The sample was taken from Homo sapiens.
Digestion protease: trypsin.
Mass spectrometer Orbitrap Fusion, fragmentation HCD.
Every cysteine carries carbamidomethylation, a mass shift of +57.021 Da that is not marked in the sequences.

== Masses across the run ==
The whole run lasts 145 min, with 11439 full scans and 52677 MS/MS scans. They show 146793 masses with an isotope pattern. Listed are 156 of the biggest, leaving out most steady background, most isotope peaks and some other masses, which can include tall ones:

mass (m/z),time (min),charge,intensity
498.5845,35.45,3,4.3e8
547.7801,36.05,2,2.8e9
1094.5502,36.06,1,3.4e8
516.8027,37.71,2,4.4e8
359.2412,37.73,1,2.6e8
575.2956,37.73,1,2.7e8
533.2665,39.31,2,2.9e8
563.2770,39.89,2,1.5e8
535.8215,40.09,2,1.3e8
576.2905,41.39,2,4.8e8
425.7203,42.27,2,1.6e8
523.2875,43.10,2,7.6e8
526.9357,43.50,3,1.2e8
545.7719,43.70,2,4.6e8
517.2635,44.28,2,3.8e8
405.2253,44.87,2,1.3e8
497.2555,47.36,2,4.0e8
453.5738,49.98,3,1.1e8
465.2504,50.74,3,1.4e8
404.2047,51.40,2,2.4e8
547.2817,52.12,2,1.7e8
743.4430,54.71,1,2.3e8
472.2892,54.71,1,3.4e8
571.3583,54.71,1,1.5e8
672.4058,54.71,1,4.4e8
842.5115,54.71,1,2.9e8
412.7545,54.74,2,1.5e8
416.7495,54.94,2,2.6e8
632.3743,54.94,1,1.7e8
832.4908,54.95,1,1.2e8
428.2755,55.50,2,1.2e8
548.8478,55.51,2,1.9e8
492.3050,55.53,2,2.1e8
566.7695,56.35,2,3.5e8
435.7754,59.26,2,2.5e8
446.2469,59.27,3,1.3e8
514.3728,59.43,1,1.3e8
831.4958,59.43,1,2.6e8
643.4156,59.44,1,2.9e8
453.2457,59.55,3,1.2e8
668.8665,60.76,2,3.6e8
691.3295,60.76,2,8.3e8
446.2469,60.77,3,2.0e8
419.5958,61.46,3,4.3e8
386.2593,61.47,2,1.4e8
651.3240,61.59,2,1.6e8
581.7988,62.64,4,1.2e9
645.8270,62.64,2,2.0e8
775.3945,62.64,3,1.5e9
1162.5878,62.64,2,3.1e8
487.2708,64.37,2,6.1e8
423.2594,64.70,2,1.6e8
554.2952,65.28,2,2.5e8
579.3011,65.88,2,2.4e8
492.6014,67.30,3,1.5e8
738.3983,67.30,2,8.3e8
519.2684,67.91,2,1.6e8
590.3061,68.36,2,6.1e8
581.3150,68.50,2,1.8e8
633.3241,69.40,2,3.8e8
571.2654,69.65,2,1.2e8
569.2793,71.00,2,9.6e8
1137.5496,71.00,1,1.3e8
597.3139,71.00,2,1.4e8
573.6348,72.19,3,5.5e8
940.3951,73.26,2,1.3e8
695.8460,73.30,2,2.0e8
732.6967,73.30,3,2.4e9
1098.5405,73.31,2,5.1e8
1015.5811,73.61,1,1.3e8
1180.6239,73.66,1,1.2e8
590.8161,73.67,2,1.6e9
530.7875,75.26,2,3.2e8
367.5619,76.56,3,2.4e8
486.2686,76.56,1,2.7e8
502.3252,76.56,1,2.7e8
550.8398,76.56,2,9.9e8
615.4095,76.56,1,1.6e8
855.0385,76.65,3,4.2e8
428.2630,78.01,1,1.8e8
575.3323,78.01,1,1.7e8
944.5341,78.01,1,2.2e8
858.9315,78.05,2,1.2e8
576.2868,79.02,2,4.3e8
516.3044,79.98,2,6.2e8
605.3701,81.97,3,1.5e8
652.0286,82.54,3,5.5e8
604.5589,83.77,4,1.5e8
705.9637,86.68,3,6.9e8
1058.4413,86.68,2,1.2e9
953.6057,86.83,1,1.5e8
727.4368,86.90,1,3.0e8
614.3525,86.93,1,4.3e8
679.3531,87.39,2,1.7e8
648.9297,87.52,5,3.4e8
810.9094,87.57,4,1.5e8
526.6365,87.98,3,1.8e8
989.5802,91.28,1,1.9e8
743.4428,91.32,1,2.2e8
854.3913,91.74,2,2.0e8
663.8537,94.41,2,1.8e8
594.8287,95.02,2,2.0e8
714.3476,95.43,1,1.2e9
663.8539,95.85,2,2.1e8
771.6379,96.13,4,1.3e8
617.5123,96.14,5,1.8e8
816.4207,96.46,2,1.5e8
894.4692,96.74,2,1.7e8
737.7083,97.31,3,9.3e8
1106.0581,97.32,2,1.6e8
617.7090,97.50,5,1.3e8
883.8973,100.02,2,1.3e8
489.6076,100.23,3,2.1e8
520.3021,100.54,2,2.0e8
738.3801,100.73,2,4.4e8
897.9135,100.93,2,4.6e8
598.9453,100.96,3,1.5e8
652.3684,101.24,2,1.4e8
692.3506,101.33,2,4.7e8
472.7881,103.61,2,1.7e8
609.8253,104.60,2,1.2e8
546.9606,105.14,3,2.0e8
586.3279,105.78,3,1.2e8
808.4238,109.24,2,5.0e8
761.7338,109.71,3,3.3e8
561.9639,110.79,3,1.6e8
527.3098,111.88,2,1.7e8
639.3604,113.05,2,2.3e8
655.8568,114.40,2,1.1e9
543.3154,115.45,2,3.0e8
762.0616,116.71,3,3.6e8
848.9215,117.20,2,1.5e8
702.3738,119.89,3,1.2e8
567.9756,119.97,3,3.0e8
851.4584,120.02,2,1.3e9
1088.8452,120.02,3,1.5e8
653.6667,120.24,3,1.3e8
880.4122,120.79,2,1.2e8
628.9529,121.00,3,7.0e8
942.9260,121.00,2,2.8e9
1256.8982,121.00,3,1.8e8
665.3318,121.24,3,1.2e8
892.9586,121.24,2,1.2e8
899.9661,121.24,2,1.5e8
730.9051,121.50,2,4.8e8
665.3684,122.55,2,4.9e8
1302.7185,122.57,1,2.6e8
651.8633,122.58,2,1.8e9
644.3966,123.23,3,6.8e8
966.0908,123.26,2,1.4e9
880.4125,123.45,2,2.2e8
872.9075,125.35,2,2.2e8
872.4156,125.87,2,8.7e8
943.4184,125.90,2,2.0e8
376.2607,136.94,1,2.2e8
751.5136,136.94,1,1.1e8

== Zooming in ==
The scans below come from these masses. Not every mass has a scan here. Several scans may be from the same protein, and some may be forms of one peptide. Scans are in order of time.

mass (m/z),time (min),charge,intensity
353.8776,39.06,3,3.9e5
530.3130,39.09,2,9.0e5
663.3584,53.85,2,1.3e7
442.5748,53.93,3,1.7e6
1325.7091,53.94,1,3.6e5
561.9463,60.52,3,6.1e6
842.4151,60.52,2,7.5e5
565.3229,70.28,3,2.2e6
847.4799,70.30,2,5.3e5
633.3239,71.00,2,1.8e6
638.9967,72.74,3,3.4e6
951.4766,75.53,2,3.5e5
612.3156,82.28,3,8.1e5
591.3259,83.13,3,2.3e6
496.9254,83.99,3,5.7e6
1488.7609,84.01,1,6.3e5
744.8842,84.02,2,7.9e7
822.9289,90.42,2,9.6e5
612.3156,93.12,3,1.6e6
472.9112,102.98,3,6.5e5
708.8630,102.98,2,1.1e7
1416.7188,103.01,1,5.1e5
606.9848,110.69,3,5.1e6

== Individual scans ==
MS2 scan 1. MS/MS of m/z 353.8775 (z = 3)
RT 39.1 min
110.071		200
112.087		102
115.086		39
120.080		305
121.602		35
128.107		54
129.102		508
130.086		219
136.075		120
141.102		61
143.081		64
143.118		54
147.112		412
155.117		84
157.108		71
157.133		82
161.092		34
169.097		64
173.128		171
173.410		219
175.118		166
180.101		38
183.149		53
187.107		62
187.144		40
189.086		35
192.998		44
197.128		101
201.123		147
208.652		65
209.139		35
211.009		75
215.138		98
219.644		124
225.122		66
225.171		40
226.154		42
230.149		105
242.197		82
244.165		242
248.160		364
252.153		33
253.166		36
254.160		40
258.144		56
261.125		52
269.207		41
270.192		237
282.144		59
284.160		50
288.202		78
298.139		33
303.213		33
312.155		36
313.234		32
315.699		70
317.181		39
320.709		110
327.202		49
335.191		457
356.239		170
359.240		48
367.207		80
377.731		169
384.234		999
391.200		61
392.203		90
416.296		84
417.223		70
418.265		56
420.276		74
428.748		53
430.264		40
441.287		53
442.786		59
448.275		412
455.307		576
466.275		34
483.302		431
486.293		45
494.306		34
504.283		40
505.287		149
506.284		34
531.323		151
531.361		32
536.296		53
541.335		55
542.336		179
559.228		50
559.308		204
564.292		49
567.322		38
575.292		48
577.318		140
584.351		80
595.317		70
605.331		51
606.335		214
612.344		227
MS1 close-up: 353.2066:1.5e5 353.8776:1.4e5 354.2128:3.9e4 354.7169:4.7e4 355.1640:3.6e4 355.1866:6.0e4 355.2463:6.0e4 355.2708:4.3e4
Ions assigned: immonium R-NH3 112.09, y1-H2O+ 129.10, y1-NH3+ 130.09, y1+ 147.11, y2-H2O+ 230.15, a2+ 242.20, y2+ 248.16, b2-NH3+ 253.17, b2+ 270.19, y3-H2O+ 317.18, int. INV 327.20, y3+ 335.19, a3+ 356.24, b3-NH3+ 367.21, b3+ 384.23, y4-H2O+ 430.26, y4+ 448.28, a4+ 455.31, b4-NH3+ 466.28, b4+ 483.30, y5-H2O+ 559.31, y5+ 577.32, a5+ 584.35, b5-NH3+ 595.32, b5+ 612.34
First choice: RINVELSTK (99%)
Source protein: RNA-binding protein 14 (RBM14, Q96PK6)

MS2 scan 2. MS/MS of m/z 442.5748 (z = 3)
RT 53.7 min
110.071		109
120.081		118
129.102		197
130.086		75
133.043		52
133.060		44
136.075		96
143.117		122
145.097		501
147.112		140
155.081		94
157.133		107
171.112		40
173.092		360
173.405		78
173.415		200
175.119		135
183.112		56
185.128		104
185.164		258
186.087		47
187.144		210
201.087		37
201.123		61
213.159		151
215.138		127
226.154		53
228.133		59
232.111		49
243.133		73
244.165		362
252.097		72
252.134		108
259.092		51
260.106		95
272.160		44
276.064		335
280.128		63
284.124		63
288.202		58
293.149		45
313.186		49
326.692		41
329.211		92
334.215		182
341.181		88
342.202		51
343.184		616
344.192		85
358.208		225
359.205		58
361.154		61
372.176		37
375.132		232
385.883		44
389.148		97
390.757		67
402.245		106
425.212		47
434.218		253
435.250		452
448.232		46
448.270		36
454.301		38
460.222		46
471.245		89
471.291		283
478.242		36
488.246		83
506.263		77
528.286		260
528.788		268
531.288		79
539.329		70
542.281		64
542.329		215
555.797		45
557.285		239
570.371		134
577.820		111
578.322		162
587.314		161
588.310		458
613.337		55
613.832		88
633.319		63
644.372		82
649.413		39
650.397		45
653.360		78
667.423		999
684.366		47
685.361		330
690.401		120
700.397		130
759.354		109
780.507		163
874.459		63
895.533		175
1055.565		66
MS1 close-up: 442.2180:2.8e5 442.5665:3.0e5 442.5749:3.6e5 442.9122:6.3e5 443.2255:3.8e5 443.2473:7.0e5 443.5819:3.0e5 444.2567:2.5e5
Ions assigned: y1-H2O+ 129.10, y1-NH3+ 130.09, y1+ 147.11, a2+ 185.16, b2+ 213.16, y2-H2O+ 226.15, y2+ 244.17, y3-NH3+ 341.18, b3+ 342.20, y3+ 358.21, b4+ 471.25, y4+ 471.29, b5+ 542.28, y5+ 542.33, y10++ 557.29, y6-NH3+ 653.36
First choice: VLEEANQAINPK (99%)
Source protein: Probable ATP-dependent RNA helicase DDX17 (DDX17, Q92841)
Further peaks fit a co-eluting peptide: TAVCDIPPRGLK, charge 3, m/z 442.91; its peaks: b2+ 173.09, b3+ 272.16, y5+ 570.37, y6+ 667.42, y7+ 780.51, y8+ 895.53, y9+ 1055.57

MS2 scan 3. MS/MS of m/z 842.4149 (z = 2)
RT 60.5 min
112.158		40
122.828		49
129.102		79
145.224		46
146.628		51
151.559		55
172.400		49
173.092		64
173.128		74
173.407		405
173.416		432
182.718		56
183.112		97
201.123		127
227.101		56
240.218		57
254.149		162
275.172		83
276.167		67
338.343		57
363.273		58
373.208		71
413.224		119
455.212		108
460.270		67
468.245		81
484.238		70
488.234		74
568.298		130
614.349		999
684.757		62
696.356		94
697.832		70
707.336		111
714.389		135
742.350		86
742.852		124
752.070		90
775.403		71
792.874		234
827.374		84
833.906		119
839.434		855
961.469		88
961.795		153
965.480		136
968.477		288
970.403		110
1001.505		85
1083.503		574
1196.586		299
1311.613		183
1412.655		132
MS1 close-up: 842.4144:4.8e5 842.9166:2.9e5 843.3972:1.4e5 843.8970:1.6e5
Ions assigned: int. TA 173.09, a2+ 173.13, b2-H2O+ 183.11, b2+ 201.12, int. EP 227.10, b3-H2O+ 254.15, y2+ 276.17, b4+ 373.21, y3+ 413.22, int. LDEP 455.21, b5+ 488.23, y12-H2O++ 697.83, y13++ 742.35, y13++ M+1 742.85, y14++ 792.87, b8-H2O+ 827.37, y7+ 839.43, y8+ 968.48, y9+ 1083.50, y10+ 1196.59, y11+ 1311.61, y12+ 1412.66
First choice: VTATDLDEPDTLHTR (99%)
Source protein: Desmocollin-1 (DSC1, Q08554), a common contaminant

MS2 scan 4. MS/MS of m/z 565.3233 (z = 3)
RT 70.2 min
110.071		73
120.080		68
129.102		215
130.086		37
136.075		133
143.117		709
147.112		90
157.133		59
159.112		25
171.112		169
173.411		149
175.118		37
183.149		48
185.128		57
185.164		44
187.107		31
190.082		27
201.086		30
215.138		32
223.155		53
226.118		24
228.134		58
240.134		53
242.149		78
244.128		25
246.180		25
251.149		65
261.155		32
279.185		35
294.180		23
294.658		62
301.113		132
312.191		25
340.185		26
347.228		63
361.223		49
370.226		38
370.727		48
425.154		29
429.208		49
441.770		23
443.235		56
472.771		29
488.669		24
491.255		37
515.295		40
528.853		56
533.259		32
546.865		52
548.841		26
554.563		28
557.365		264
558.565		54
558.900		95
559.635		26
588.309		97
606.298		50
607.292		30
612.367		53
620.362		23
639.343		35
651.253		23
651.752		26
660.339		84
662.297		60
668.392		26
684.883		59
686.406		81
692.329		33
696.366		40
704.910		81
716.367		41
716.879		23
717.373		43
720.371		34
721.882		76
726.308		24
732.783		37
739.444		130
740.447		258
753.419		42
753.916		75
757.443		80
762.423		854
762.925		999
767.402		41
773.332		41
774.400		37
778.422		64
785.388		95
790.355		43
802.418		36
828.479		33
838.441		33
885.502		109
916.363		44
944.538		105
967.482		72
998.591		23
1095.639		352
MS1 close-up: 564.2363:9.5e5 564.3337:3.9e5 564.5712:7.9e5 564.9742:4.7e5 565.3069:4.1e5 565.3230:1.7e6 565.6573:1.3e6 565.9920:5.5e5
Ions assigned: y1-H2O+ 129.10, y1-NH3+ 130.09, a2+ 143.12, y1+ 147.11, b2+ 171.11, int. AE 201.09, int. IT 215.14, int. LGA 242.15, y2+ 246.18, y5++ 279.19, int. PIT-H2O 294.18, int. N(deam)GQ 301.11, int. PIT 312.19, int. EPI 340.19, y3+ 347.23, int. N(deam)GQK 429.21, y5+ 557.37, y12++ 612.37, y6-H2O+ 668.39, y6+ 686.41, b7+ 696.37, y14++ 704.91, y15-H2O++ 753.42, y15-NH3++ 753.92, y7+ 757.44, y15++ 762.42, y15++ M+1 762.93, y8+ 828.48, y9+ 885.50, y10+ 998.59, y11+ 1095.64
First choice: GLN(deam)GQKPLGAAEPITVK (99%)
Source protein: ELAV-like protein 3 (ELAVL3, Q14576)

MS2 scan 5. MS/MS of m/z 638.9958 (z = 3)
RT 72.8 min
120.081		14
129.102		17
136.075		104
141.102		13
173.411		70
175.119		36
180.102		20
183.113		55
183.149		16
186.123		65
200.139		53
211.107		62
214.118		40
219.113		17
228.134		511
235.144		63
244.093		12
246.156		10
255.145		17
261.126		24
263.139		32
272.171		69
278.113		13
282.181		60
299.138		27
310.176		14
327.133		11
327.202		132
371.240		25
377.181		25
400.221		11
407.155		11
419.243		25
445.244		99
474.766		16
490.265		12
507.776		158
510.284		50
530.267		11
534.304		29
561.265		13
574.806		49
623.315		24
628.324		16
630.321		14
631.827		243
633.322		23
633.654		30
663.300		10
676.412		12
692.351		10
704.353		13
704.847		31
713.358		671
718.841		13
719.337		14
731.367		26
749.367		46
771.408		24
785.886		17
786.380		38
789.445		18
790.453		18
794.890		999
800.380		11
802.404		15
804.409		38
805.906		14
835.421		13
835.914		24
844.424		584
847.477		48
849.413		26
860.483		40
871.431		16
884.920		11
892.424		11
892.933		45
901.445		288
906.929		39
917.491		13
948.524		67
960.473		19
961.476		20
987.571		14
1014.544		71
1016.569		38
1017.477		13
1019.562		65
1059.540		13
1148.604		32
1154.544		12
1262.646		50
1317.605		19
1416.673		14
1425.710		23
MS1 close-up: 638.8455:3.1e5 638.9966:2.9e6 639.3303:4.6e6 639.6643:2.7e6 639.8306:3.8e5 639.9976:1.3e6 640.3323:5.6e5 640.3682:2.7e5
Ions assigned: immonium Y 136.08, y1+ 175.12, y3++ 186.12, a2+ 200.14, b2-NH3+ 211.11, int. NV 214.12, b2+ 228.13, int. VY-CO 235.14, int. NE 244.09, y2-NH3+ 255.15, int. VY 263.14, y2+ 272.17, int. YN 278.11, int. YY-CO 299.14, b3-NH3+ 310.18, int. YY 327.13, b3+ 327.20, y3+ 371.24, int. NVY 377.18, int. YNE 407.16, y8++ 474.77, b4+ 490.27, y9++ 510.28, y4+ 534.30, y10++ 574.81, y11-NH3++ 623.32, y11++ 631.83, parent-NH3+++ 633.32, parent-NH3+++ M+1 633.65, y5+ 676.41, y12-H2O++ 704.35, y12-NH3++ 704.85, y12++ 713.36, b6-H2O+ 749.37, y13-H2O++ 785.89, y13-NH3++ 786.38, y6+ 790.45, y13++ 794.89, y14-H2O++ 835.42, y14-NH3++ 835.91, y14++ 844.42, y7+ 847.48, y15-NH3++ 892.93, y15++ 901.45, y8+ 948.52, y9+ 1019.56, y10+ 1148.60, y11+ 1262.65, y12+ 1425.71
First choice: INVYYNEATGNK(me)YVPR (90%)
Source protein: Tubulin beta-2B chain (TUBB2B, Q9BVA1)

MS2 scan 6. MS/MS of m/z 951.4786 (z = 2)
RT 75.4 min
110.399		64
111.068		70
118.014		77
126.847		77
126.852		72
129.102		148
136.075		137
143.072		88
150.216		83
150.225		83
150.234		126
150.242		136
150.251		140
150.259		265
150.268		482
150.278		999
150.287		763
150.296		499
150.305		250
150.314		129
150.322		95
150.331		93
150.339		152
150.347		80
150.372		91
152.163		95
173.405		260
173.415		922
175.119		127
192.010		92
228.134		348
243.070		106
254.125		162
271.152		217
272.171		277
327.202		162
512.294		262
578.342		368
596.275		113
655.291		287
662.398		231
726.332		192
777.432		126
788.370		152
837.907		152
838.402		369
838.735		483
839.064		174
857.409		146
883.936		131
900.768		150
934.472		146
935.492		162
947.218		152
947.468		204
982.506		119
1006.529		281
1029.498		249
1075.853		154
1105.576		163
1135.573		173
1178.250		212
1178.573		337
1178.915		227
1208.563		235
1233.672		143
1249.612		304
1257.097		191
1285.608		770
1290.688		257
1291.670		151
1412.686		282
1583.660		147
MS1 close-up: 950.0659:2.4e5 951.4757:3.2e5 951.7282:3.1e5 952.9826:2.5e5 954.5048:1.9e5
Relative to scan 5, this peptide measures about 13.02 Da lighter. Shared peaks include that scan's b2+, b3+, y1+ and y2+. Shifted by that mass: scan 5's y8+ to 935.49, y9+ to 1006.53, y10+ to 1135.57, y11+ to 1249.61, y12+ to 1412.69.
Ions assigned: immonium Y 136.08, y1+ 175.12, b2+ 228.13, y2+ 272.17, b3+ 327.20, y5+ 662.40, y13++ 788.37, y14++ 837.91, y8+ 935.49, y9+ 1006.53, y10+ 1135.57, y11+ 1249.61, y12+ 1412.69
First choice: INVYYNEATGN(deam)KYVPR (98%)
Source protein: Tubulin beta-2B chain (TUBB2B, Q9BVA1)

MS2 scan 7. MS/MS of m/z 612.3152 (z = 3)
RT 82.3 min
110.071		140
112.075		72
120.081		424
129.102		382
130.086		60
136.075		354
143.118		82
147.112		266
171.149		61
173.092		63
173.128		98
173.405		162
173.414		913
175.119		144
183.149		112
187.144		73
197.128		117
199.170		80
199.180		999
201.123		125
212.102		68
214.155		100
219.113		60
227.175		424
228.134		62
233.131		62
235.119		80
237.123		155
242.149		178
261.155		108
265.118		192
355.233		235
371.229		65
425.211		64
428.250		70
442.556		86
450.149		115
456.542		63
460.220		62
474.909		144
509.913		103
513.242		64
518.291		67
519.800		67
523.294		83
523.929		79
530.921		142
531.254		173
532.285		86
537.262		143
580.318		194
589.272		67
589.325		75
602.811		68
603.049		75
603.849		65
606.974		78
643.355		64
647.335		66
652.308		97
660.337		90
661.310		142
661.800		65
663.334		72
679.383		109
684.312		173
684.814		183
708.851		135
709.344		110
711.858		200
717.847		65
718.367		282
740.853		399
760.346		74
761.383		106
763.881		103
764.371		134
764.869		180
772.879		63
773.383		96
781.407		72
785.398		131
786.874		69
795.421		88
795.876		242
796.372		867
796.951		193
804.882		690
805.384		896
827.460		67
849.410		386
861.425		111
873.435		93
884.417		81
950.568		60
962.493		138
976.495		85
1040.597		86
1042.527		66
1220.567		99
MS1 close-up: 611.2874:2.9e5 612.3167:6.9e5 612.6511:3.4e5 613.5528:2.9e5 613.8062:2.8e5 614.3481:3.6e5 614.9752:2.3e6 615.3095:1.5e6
Ions assigned: y1-H2O+ 129.10, y1-NH3+ 130.09, y1+ 147.11, a2+ 199.18, b2+ 227.18, y2+ 261.16, b3+ 355.23, y7++ 425.21, int. MAEK 460.22, y4+ 518.29, y9-H2O++ 537.26, y5+ 647.34, y11-CH4SO++ 652.31, y11++ 684.31, y11++ M+1 684.81, y12-CH4SO++ 708.85, y6+ 718.37, y12++ 740.85, y13-CH4SO++ 772.88, y13-CH4SO++ M+1 773.38, y13-H2O++ 795.88, y13-NH3++ 796.37, y13++ 804.88, y13++ M+1 805.38, y7+ 849.41, y14++ 861.43, b7+ 873.44, y8+ 962.49
First choice: LIQLM(ox)EEIMAEKENK (99%)
Source protein: Probable ATP-dependent RNA helicase DDX17 (DDX17, Q92841)

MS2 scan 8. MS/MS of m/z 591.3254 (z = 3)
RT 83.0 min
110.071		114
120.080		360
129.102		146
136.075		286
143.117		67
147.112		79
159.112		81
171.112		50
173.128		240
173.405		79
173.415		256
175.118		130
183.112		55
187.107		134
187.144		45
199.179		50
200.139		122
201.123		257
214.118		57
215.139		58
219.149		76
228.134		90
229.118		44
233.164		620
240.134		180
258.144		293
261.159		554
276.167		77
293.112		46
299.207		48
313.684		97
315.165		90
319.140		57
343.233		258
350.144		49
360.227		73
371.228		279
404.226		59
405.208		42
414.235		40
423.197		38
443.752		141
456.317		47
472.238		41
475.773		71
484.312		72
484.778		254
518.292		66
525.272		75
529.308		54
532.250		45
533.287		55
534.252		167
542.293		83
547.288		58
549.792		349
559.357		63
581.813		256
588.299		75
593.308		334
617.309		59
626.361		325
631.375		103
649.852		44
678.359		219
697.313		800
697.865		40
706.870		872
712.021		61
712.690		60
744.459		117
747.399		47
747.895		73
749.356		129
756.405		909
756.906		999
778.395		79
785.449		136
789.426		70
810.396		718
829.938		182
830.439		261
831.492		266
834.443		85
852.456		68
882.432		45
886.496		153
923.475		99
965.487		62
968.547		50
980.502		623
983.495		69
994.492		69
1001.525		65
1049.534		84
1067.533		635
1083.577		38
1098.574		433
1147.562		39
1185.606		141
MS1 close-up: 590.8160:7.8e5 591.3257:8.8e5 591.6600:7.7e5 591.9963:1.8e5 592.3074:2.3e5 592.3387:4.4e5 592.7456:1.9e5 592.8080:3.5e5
Ions assigned: immonium F 120.08, y1+ 175.12, int. VGG 214.12, int. GGL 228.13, a2+ 233.16, int. GLS-H2O 240.13, int. GLS 258.14, b2+ 261.16, int. GGLS 315.17, b3+ 360.23, y7++ 443.75, y9++ 549.79, y4+ 559.36, y10++ 593.31, y11++ 649.85, y12++ 678.36, y13-H2O++ 697.87, y13++ 706.87, y14-H2O++ 747.40, y14-NH3++ 747.90, y14++ 756.41, y14++ M+1 756.91, y6+ 785.45, y15++ 829.94, y15++ M+1 830.44, y7+ 886.50, y8+ 1001.53, y9+ 1098.57, y10+ 1185.61
First choice: IFVGGLSPDTPEEK(me)IR (75%); IFVGGLSPDTPEE(me)KIR (10%)
The doubt is over which residue is modified.
Source protein: Heterogeneous nuclear ribonucleoprotein D0 (HNRNPD, Q14103)

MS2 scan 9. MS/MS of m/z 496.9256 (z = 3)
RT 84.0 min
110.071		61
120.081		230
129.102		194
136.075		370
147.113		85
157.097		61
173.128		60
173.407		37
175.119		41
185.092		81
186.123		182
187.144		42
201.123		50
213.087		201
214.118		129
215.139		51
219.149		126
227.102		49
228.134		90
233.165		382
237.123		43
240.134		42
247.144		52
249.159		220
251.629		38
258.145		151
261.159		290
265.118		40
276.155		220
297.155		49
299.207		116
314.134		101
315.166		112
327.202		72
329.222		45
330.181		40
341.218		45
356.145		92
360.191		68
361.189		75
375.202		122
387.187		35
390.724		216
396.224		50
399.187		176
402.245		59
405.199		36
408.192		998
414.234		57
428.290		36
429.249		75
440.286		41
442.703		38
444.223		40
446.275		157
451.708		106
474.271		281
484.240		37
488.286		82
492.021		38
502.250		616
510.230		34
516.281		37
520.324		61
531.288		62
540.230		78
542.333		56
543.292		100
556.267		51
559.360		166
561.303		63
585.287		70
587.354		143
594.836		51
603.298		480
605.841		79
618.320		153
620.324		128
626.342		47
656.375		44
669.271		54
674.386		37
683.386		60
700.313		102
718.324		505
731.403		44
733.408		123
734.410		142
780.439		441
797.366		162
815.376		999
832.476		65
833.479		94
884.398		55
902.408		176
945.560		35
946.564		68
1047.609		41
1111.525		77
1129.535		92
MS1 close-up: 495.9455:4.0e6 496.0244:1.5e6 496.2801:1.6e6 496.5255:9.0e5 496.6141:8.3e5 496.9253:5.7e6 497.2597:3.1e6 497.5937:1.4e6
Ions assigned: immonium F 120.08, y1-H2O+ 129.10, y1+ 147.11, int. VG 157.10, int. LS-CO 173.13, int. SP 185.09, int. LS 201.12, int. PD 213.09, int. VGG 214.12, int. FV-CO 219.15, int. PE 227.10, int. GGL 228.13, a2+ 233.17, int. FV 247.14, y4++ 251.63, y2-H2O+ 258.15, b2+ 261.16, y2+ 276.16, int. PDT 314.13, int. GGLS 315.17, int. VGGL 327.20, int. PEE 356.15, int. FVGG 361.19, y3-H2O+ 387.19, y7-H2O++ 399.19, y3+ 405.20, y7++ 408.19, y8-H2O++ 442.70, a5+ 446.28, y8++ 451.71, b5+ 474.27, y4-H2O+ 484.24, y4+ 502.25, int. PDTPE 540.23, y11-H2O++ 556.27, a6+ 559.36, y5-H2O+ 585.29, b6+ 587.35, y5+ 603.30, b7-H2O+ 656.38, int. PDTPEE 669.27, b7+ 674.39, y6-H2O+ 700.31, y6+ 718.32, y7-H2O+ 797.37, y7+ 815.38, y8-H2O+ 884.40, y8+ 902.41, y11-H2O+ 1111.53, y11+ 1129.54
First choice: IFVGGLSPDTPEEK (99%)
Source protein: Heterogeneous nuclear ribonucleoprotein D0 (HNRNPD, Q14103)

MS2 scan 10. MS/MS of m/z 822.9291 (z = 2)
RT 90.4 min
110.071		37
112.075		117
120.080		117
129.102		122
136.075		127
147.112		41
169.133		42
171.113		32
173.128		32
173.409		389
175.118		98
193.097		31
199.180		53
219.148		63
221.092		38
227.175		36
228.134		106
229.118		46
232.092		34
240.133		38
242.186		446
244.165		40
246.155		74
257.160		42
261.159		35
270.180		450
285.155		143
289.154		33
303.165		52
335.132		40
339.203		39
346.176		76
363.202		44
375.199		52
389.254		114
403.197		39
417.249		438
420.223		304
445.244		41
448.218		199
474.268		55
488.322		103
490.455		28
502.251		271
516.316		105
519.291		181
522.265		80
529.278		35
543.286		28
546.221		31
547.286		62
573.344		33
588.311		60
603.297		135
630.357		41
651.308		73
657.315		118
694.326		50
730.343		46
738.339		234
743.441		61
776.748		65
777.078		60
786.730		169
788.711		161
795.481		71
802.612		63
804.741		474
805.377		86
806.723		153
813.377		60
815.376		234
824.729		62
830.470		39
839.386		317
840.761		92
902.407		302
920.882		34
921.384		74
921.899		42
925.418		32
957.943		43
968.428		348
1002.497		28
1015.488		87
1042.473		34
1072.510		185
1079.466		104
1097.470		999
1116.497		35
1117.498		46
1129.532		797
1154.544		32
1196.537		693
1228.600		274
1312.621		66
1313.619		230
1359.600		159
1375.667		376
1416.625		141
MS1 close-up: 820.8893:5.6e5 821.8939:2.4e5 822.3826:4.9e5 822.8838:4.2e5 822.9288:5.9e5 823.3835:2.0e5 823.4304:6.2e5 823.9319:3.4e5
Relative to scan 9, the neutral mass is about 156.09 Da heavier. Recurring here: scan 9's y1+, y4+, y5+, y7+, y8+ and y11+. Shifted by that mass: scan 9's b2+ to 417.25 (b3+ here), b5+ to 630.36 (b6+ here), b6+ to 743.44 (b7+ here), b7+ to 830.47 (b8+ here).
Ions assigned: immonium F 120.08, a1+ 129.10, y1+ 147.11, int. GGL 228.13, a2+ 242.19, b2+ 270.18, a3+ 389.25, b3+ 417.25, a4+ 488.32, y4+ 502.25, b4+ 516.32, y5+ 603.30, b6+ 630.36, b7+ 743.44, y7+ 815.38, b8+ 830.47, y8+ 902.41, y9+ 1015.49, y10+ 1072.51, y11+ 1129.53, y12+ 1228.60, y13+ 1375.67
First choice: K(fo)IFVGGLSPDTPEEK (90%)
Source protein: Heterogeneous nuclear ribonucleoprotein D0 (HNRNPD, Q14103)

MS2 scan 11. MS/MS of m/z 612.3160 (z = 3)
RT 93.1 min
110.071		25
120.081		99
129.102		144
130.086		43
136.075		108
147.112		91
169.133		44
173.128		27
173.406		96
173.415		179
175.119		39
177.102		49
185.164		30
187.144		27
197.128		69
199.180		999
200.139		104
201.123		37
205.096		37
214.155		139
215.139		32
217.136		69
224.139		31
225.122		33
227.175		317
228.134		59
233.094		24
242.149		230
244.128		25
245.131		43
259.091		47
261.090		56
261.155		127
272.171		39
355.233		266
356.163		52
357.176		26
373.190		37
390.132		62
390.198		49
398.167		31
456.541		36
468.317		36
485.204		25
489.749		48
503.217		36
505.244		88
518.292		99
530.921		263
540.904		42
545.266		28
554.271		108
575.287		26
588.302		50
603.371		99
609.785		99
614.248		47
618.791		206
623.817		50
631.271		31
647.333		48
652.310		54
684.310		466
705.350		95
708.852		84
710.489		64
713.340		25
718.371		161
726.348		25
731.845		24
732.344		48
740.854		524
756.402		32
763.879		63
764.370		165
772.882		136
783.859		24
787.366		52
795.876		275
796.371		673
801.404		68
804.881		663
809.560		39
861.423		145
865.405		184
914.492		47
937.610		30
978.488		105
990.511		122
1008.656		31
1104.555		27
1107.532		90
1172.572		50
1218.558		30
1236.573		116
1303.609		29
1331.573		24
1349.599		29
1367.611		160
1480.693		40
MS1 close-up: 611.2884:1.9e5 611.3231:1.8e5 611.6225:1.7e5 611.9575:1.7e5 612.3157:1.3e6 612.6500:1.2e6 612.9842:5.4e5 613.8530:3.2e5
The same precursor as scan 7, but 11 min later. A modification may sit on another residue here, which would move the fragments between the two sites. Recurring here: scan 7's y2+, y4+, y5+, y6+, y11++, y12++, y13++ and y14++.
Ions assigned: y1-H2O+ 129.10, y1-NH3+ 130.09, y1+ 147.11, a2+ 199.18, int. IQ-CO 214.16, int. LM-CO 217.14, b2+ 227.18, int. ME-CO 233.09, int. IQ 242.15, y2-NH3+ 244.13, int. LM 245.13, int. EE 259.09, int. ME 261.09, y2+ 261.16, b3+ 355.23, int. QLM 373.19, int. MEE 390.13, y3+ 390.20, b4+ 468.32, y8++ 489.75, int. LMEE 503.22, y4+ 518.29, y9-H2O++ 545.27, y9++ 554.27, y10-H2O++ 609.79, y10++ 618.79, y5+ 647.33, y11-CH4SO++ 652.31, y11++ 684.31, y12-CH4SO++ 708.85, y6+ 718.37, y12-H2O++ 731.85, y12-NH3++ 732.34, y12++ 740.85, y13-CH4SO++ 772.88, y13-H2O++ 795.88, y13-NH3++ 796.37, y7-CH4SO+ 801.40, y13++ 804.88, y14++ 861.42, y7+ 865.41, y8-CH4SO+ 914.49, y8+ 978.49, y9+ 1107.53, y10-CH4SO+ 1172.57, y10-H2O+ 1218.56, y10+ 1236.57, y11-CH4SO+ 1303.61, y11-H2O+ 1349.60, y11+ 1367.61, y12+ 1480.69
First choice: LIQLMEEIM(ox)AEKENK (99%)
Source protein: Probable ATP-dependent RNA helicase DDX17 (DDX17, Q92841)

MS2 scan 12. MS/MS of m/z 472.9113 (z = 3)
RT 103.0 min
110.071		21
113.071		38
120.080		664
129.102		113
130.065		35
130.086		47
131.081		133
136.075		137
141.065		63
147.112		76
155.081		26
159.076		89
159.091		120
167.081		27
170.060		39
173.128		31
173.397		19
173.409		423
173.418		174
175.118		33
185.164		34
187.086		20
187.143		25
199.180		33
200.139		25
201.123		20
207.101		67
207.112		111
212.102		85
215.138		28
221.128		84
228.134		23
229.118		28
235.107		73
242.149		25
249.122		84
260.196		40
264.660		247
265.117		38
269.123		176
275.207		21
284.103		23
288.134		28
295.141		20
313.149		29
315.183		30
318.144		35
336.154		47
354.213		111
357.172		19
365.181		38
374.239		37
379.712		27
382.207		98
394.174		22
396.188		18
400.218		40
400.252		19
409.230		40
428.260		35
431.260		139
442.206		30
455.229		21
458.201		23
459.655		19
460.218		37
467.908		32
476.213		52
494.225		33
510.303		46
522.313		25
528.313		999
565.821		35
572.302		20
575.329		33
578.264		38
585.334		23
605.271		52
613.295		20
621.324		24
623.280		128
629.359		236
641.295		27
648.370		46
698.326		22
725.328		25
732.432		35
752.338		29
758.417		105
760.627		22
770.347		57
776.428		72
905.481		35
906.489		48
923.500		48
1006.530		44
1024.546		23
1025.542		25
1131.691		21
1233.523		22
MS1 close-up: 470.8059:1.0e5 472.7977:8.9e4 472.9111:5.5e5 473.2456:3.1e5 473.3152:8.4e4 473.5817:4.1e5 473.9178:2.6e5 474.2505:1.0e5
Ions assigned: immonium F 120.08, y1-H2O+ 129.10, y1-NH3+ 130.09, a2+ 131.08, immonium Y 136.08, b2-H2O+ 141.07, y1+ 147.11, int. PG 155.08, b2+ 159.08, int. NL-CO 200.14, int. AY-CO 207.11, b3-H2O+ 212.10, int. TF-CO 221.13, int. NL 228.13, int. AY 235.11, int. TF 249.12, y2+ 260.20, y5++ 264.66, int. YT 265.12, int. PGN 269.12, int. FF 295.14, y6++ 315.18, int. TAY-H2O 318.14, int. TAY 336.15, y3+ 374.24, y7-H2O++ 379.71, int. PGNL 382.21, int. TFF 396.19, y4+ 431.26, b5-H2O+ 476.21, b5+ 494.23, y5+ 528.31, a6+ 613.30, b6-H2O+ 623.28, y6+ 629.36, b6+ 641.30, y7-H2O+ 758.42, b7-H2O+ 770.35, y7+ 776.43, y8-H2O+ 905.48, y8+ 923.50, y9-H2O+ 1006.53, y9+ 1024.55, y9+ M+1 1025.54
First choice: GTAYTFFTPGNLK (99%)
Source protein: Probable ATP-dependent RNA helicase DDX17 (DDX17, Q92841)

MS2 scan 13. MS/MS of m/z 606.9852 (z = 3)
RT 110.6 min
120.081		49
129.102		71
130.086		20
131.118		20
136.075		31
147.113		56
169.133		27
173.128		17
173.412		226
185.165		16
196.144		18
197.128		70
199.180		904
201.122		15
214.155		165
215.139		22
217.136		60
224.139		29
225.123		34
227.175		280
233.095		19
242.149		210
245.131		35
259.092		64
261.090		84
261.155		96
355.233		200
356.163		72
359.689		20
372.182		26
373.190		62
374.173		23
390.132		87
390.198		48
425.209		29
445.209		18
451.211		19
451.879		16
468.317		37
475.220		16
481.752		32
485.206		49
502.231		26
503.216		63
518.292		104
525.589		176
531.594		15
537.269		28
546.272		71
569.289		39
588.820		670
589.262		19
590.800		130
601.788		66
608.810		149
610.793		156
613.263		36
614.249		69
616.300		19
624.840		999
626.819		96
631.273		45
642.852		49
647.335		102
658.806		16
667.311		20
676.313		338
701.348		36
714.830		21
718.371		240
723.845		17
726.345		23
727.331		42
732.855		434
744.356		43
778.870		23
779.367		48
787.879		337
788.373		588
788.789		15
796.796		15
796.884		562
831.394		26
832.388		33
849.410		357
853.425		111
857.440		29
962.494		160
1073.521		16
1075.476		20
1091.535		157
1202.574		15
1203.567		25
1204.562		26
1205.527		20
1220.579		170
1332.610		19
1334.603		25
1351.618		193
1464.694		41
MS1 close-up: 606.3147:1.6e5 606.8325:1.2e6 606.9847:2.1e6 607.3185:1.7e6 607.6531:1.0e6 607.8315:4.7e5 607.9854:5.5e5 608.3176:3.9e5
Compared with scan 7, the neutral mass is about 15.99 Da lighter. The peaks in common include that scan's y1+, y2+, y4+, y5+, y6+, y7+, y7++ and y8+. Shifted by that mass, divided by the ion's charge: scan 7's b7+ to 857.44, y11++ to 676.31, y12++ to 732.86, y13++ to 796.88, y14++ to 853.43.
Ions assigned: y1-H2O+ 129.10, y1-NH3+ 130.09, y1+ 147.11, a2+ 199.18, int. IQ-CO 214.16, int. LM-CO 217.14, b2+ 227.18, int. ME-CO 233.10, int. IQ 242.15, int. LM 245.13, int. EE 259.09, int. ME 261.09, y2+ 261.16, b3+ 355.23, int. LME-H2O 356.16, y6++ 359.69, int. QLM 373.19, int. LME 374.17, int. MEE 390.13, y3+ 390.20, y7++ 425.21, int. EIMA 445.21, b4+ 468.32, y8++ 481.75, int. QLME 502.23, int. LMEE 503.22, y4+ 518.29, y13+++ 531.59, y9-H2O++ 537.27, y9++ 546.27, y14+++ 569.29, y10-H2O++ 601.79, y10++ 610.79, y5+ 647.34, y11-H2O++ 667.31, y11++ 676.31, y6-NH3+ 701.35, y6+ 718.37, y12-H2O++ 723.85, y12++ 732.86, y13-H2O++ 787.88, y13-NH3++ 788.37, y13++ 796.88, y7-H2O+ 831.39, y7-NH3+ 832.39, y7+ 849.41, y14++ 853.43, b7+ 857.44, y8+ 962.49, y9-H2O+ 1073.52, y9+ 1091.54, y10-H2O+ 1202.57, y10+ 1220.58, y11-NH3+ 1334.60, y11+ 1351.62, y12+ 1464.69
First choice: LIQLMEEIMAEKENK (99%)
Source protein: Probable ATP-dependent RNA helicase DDX17 (DDX17, Q92841)

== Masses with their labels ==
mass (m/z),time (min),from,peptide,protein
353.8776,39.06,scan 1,RINVELSTK,RBM14
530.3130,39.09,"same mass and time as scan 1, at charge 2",RINVELSTK,RBM14
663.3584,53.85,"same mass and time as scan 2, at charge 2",VLEEANQAINPK,DDX17
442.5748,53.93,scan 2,VLEEANQAINPK,DDX17
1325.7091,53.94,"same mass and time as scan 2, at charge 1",VLEEANQAINPK,DDX17
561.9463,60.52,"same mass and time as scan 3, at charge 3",VTATDLDEPDTLHTR,"DSC1, a contaminant"
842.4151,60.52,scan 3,VTATDLDEPDTLHTR,"DSC1, a contaminant"
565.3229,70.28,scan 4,GLN(deam)GQKPLGAAEPITVK,ELAVL3
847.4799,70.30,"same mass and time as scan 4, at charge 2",GLN(deam)GQKPLGAAEPITVK,ELAVL3
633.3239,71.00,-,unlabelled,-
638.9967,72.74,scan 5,INVYYNEATGNK(me)YVPR,TUBB2B
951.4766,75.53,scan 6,INVYYNEATGN(deam)KYVPR,TUBB2B
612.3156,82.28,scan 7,LIQLM(ox)EEIMAEKENK,DDX17
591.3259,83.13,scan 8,IFVGGLSPDTPEEK(me)IR (site uncertain),HNRNPD
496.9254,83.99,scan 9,IFVGGLSPDTPEEK,HNRNPD
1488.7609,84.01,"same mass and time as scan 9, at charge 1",IFVGGLSPDTPEEK,HNRNPD
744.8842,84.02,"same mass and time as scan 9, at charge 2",IFVGGLSPDTPEEK,HNRNPD
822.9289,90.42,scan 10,K(fo)IFVGGLSPDTPEEK,HNRNPD
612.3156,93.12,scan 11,LIQLMEEIM(ox)AEKENK,DDX17
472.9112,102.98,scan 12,GTAYTFFTPGNLK,DDX17
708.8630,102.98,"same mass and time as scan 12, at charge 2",GTAYTFFTPGNLK,DDX17
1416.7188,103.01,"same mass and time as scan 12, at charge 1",GTAYTFFTPGNLK,DDX17
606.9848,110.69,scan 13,LIQLMEEIMAEKENK,DDX17

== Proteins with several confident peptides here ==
- Scans 2, 7, 11, 12 and 13: 3 peptides of Probable ATP-dependent RNA helicase DDX17 (DDX17, Q92841). These scans cover residues 406-420, 516-528 and 536-547 of its 729 residues.
- Scans 8, 9 and 10: 3 peptides of Heterogeneous nuclear ribonucleoprotein D0 (HNRNPD, Q14103). These scans cover residues 183-199 of its 355 residues.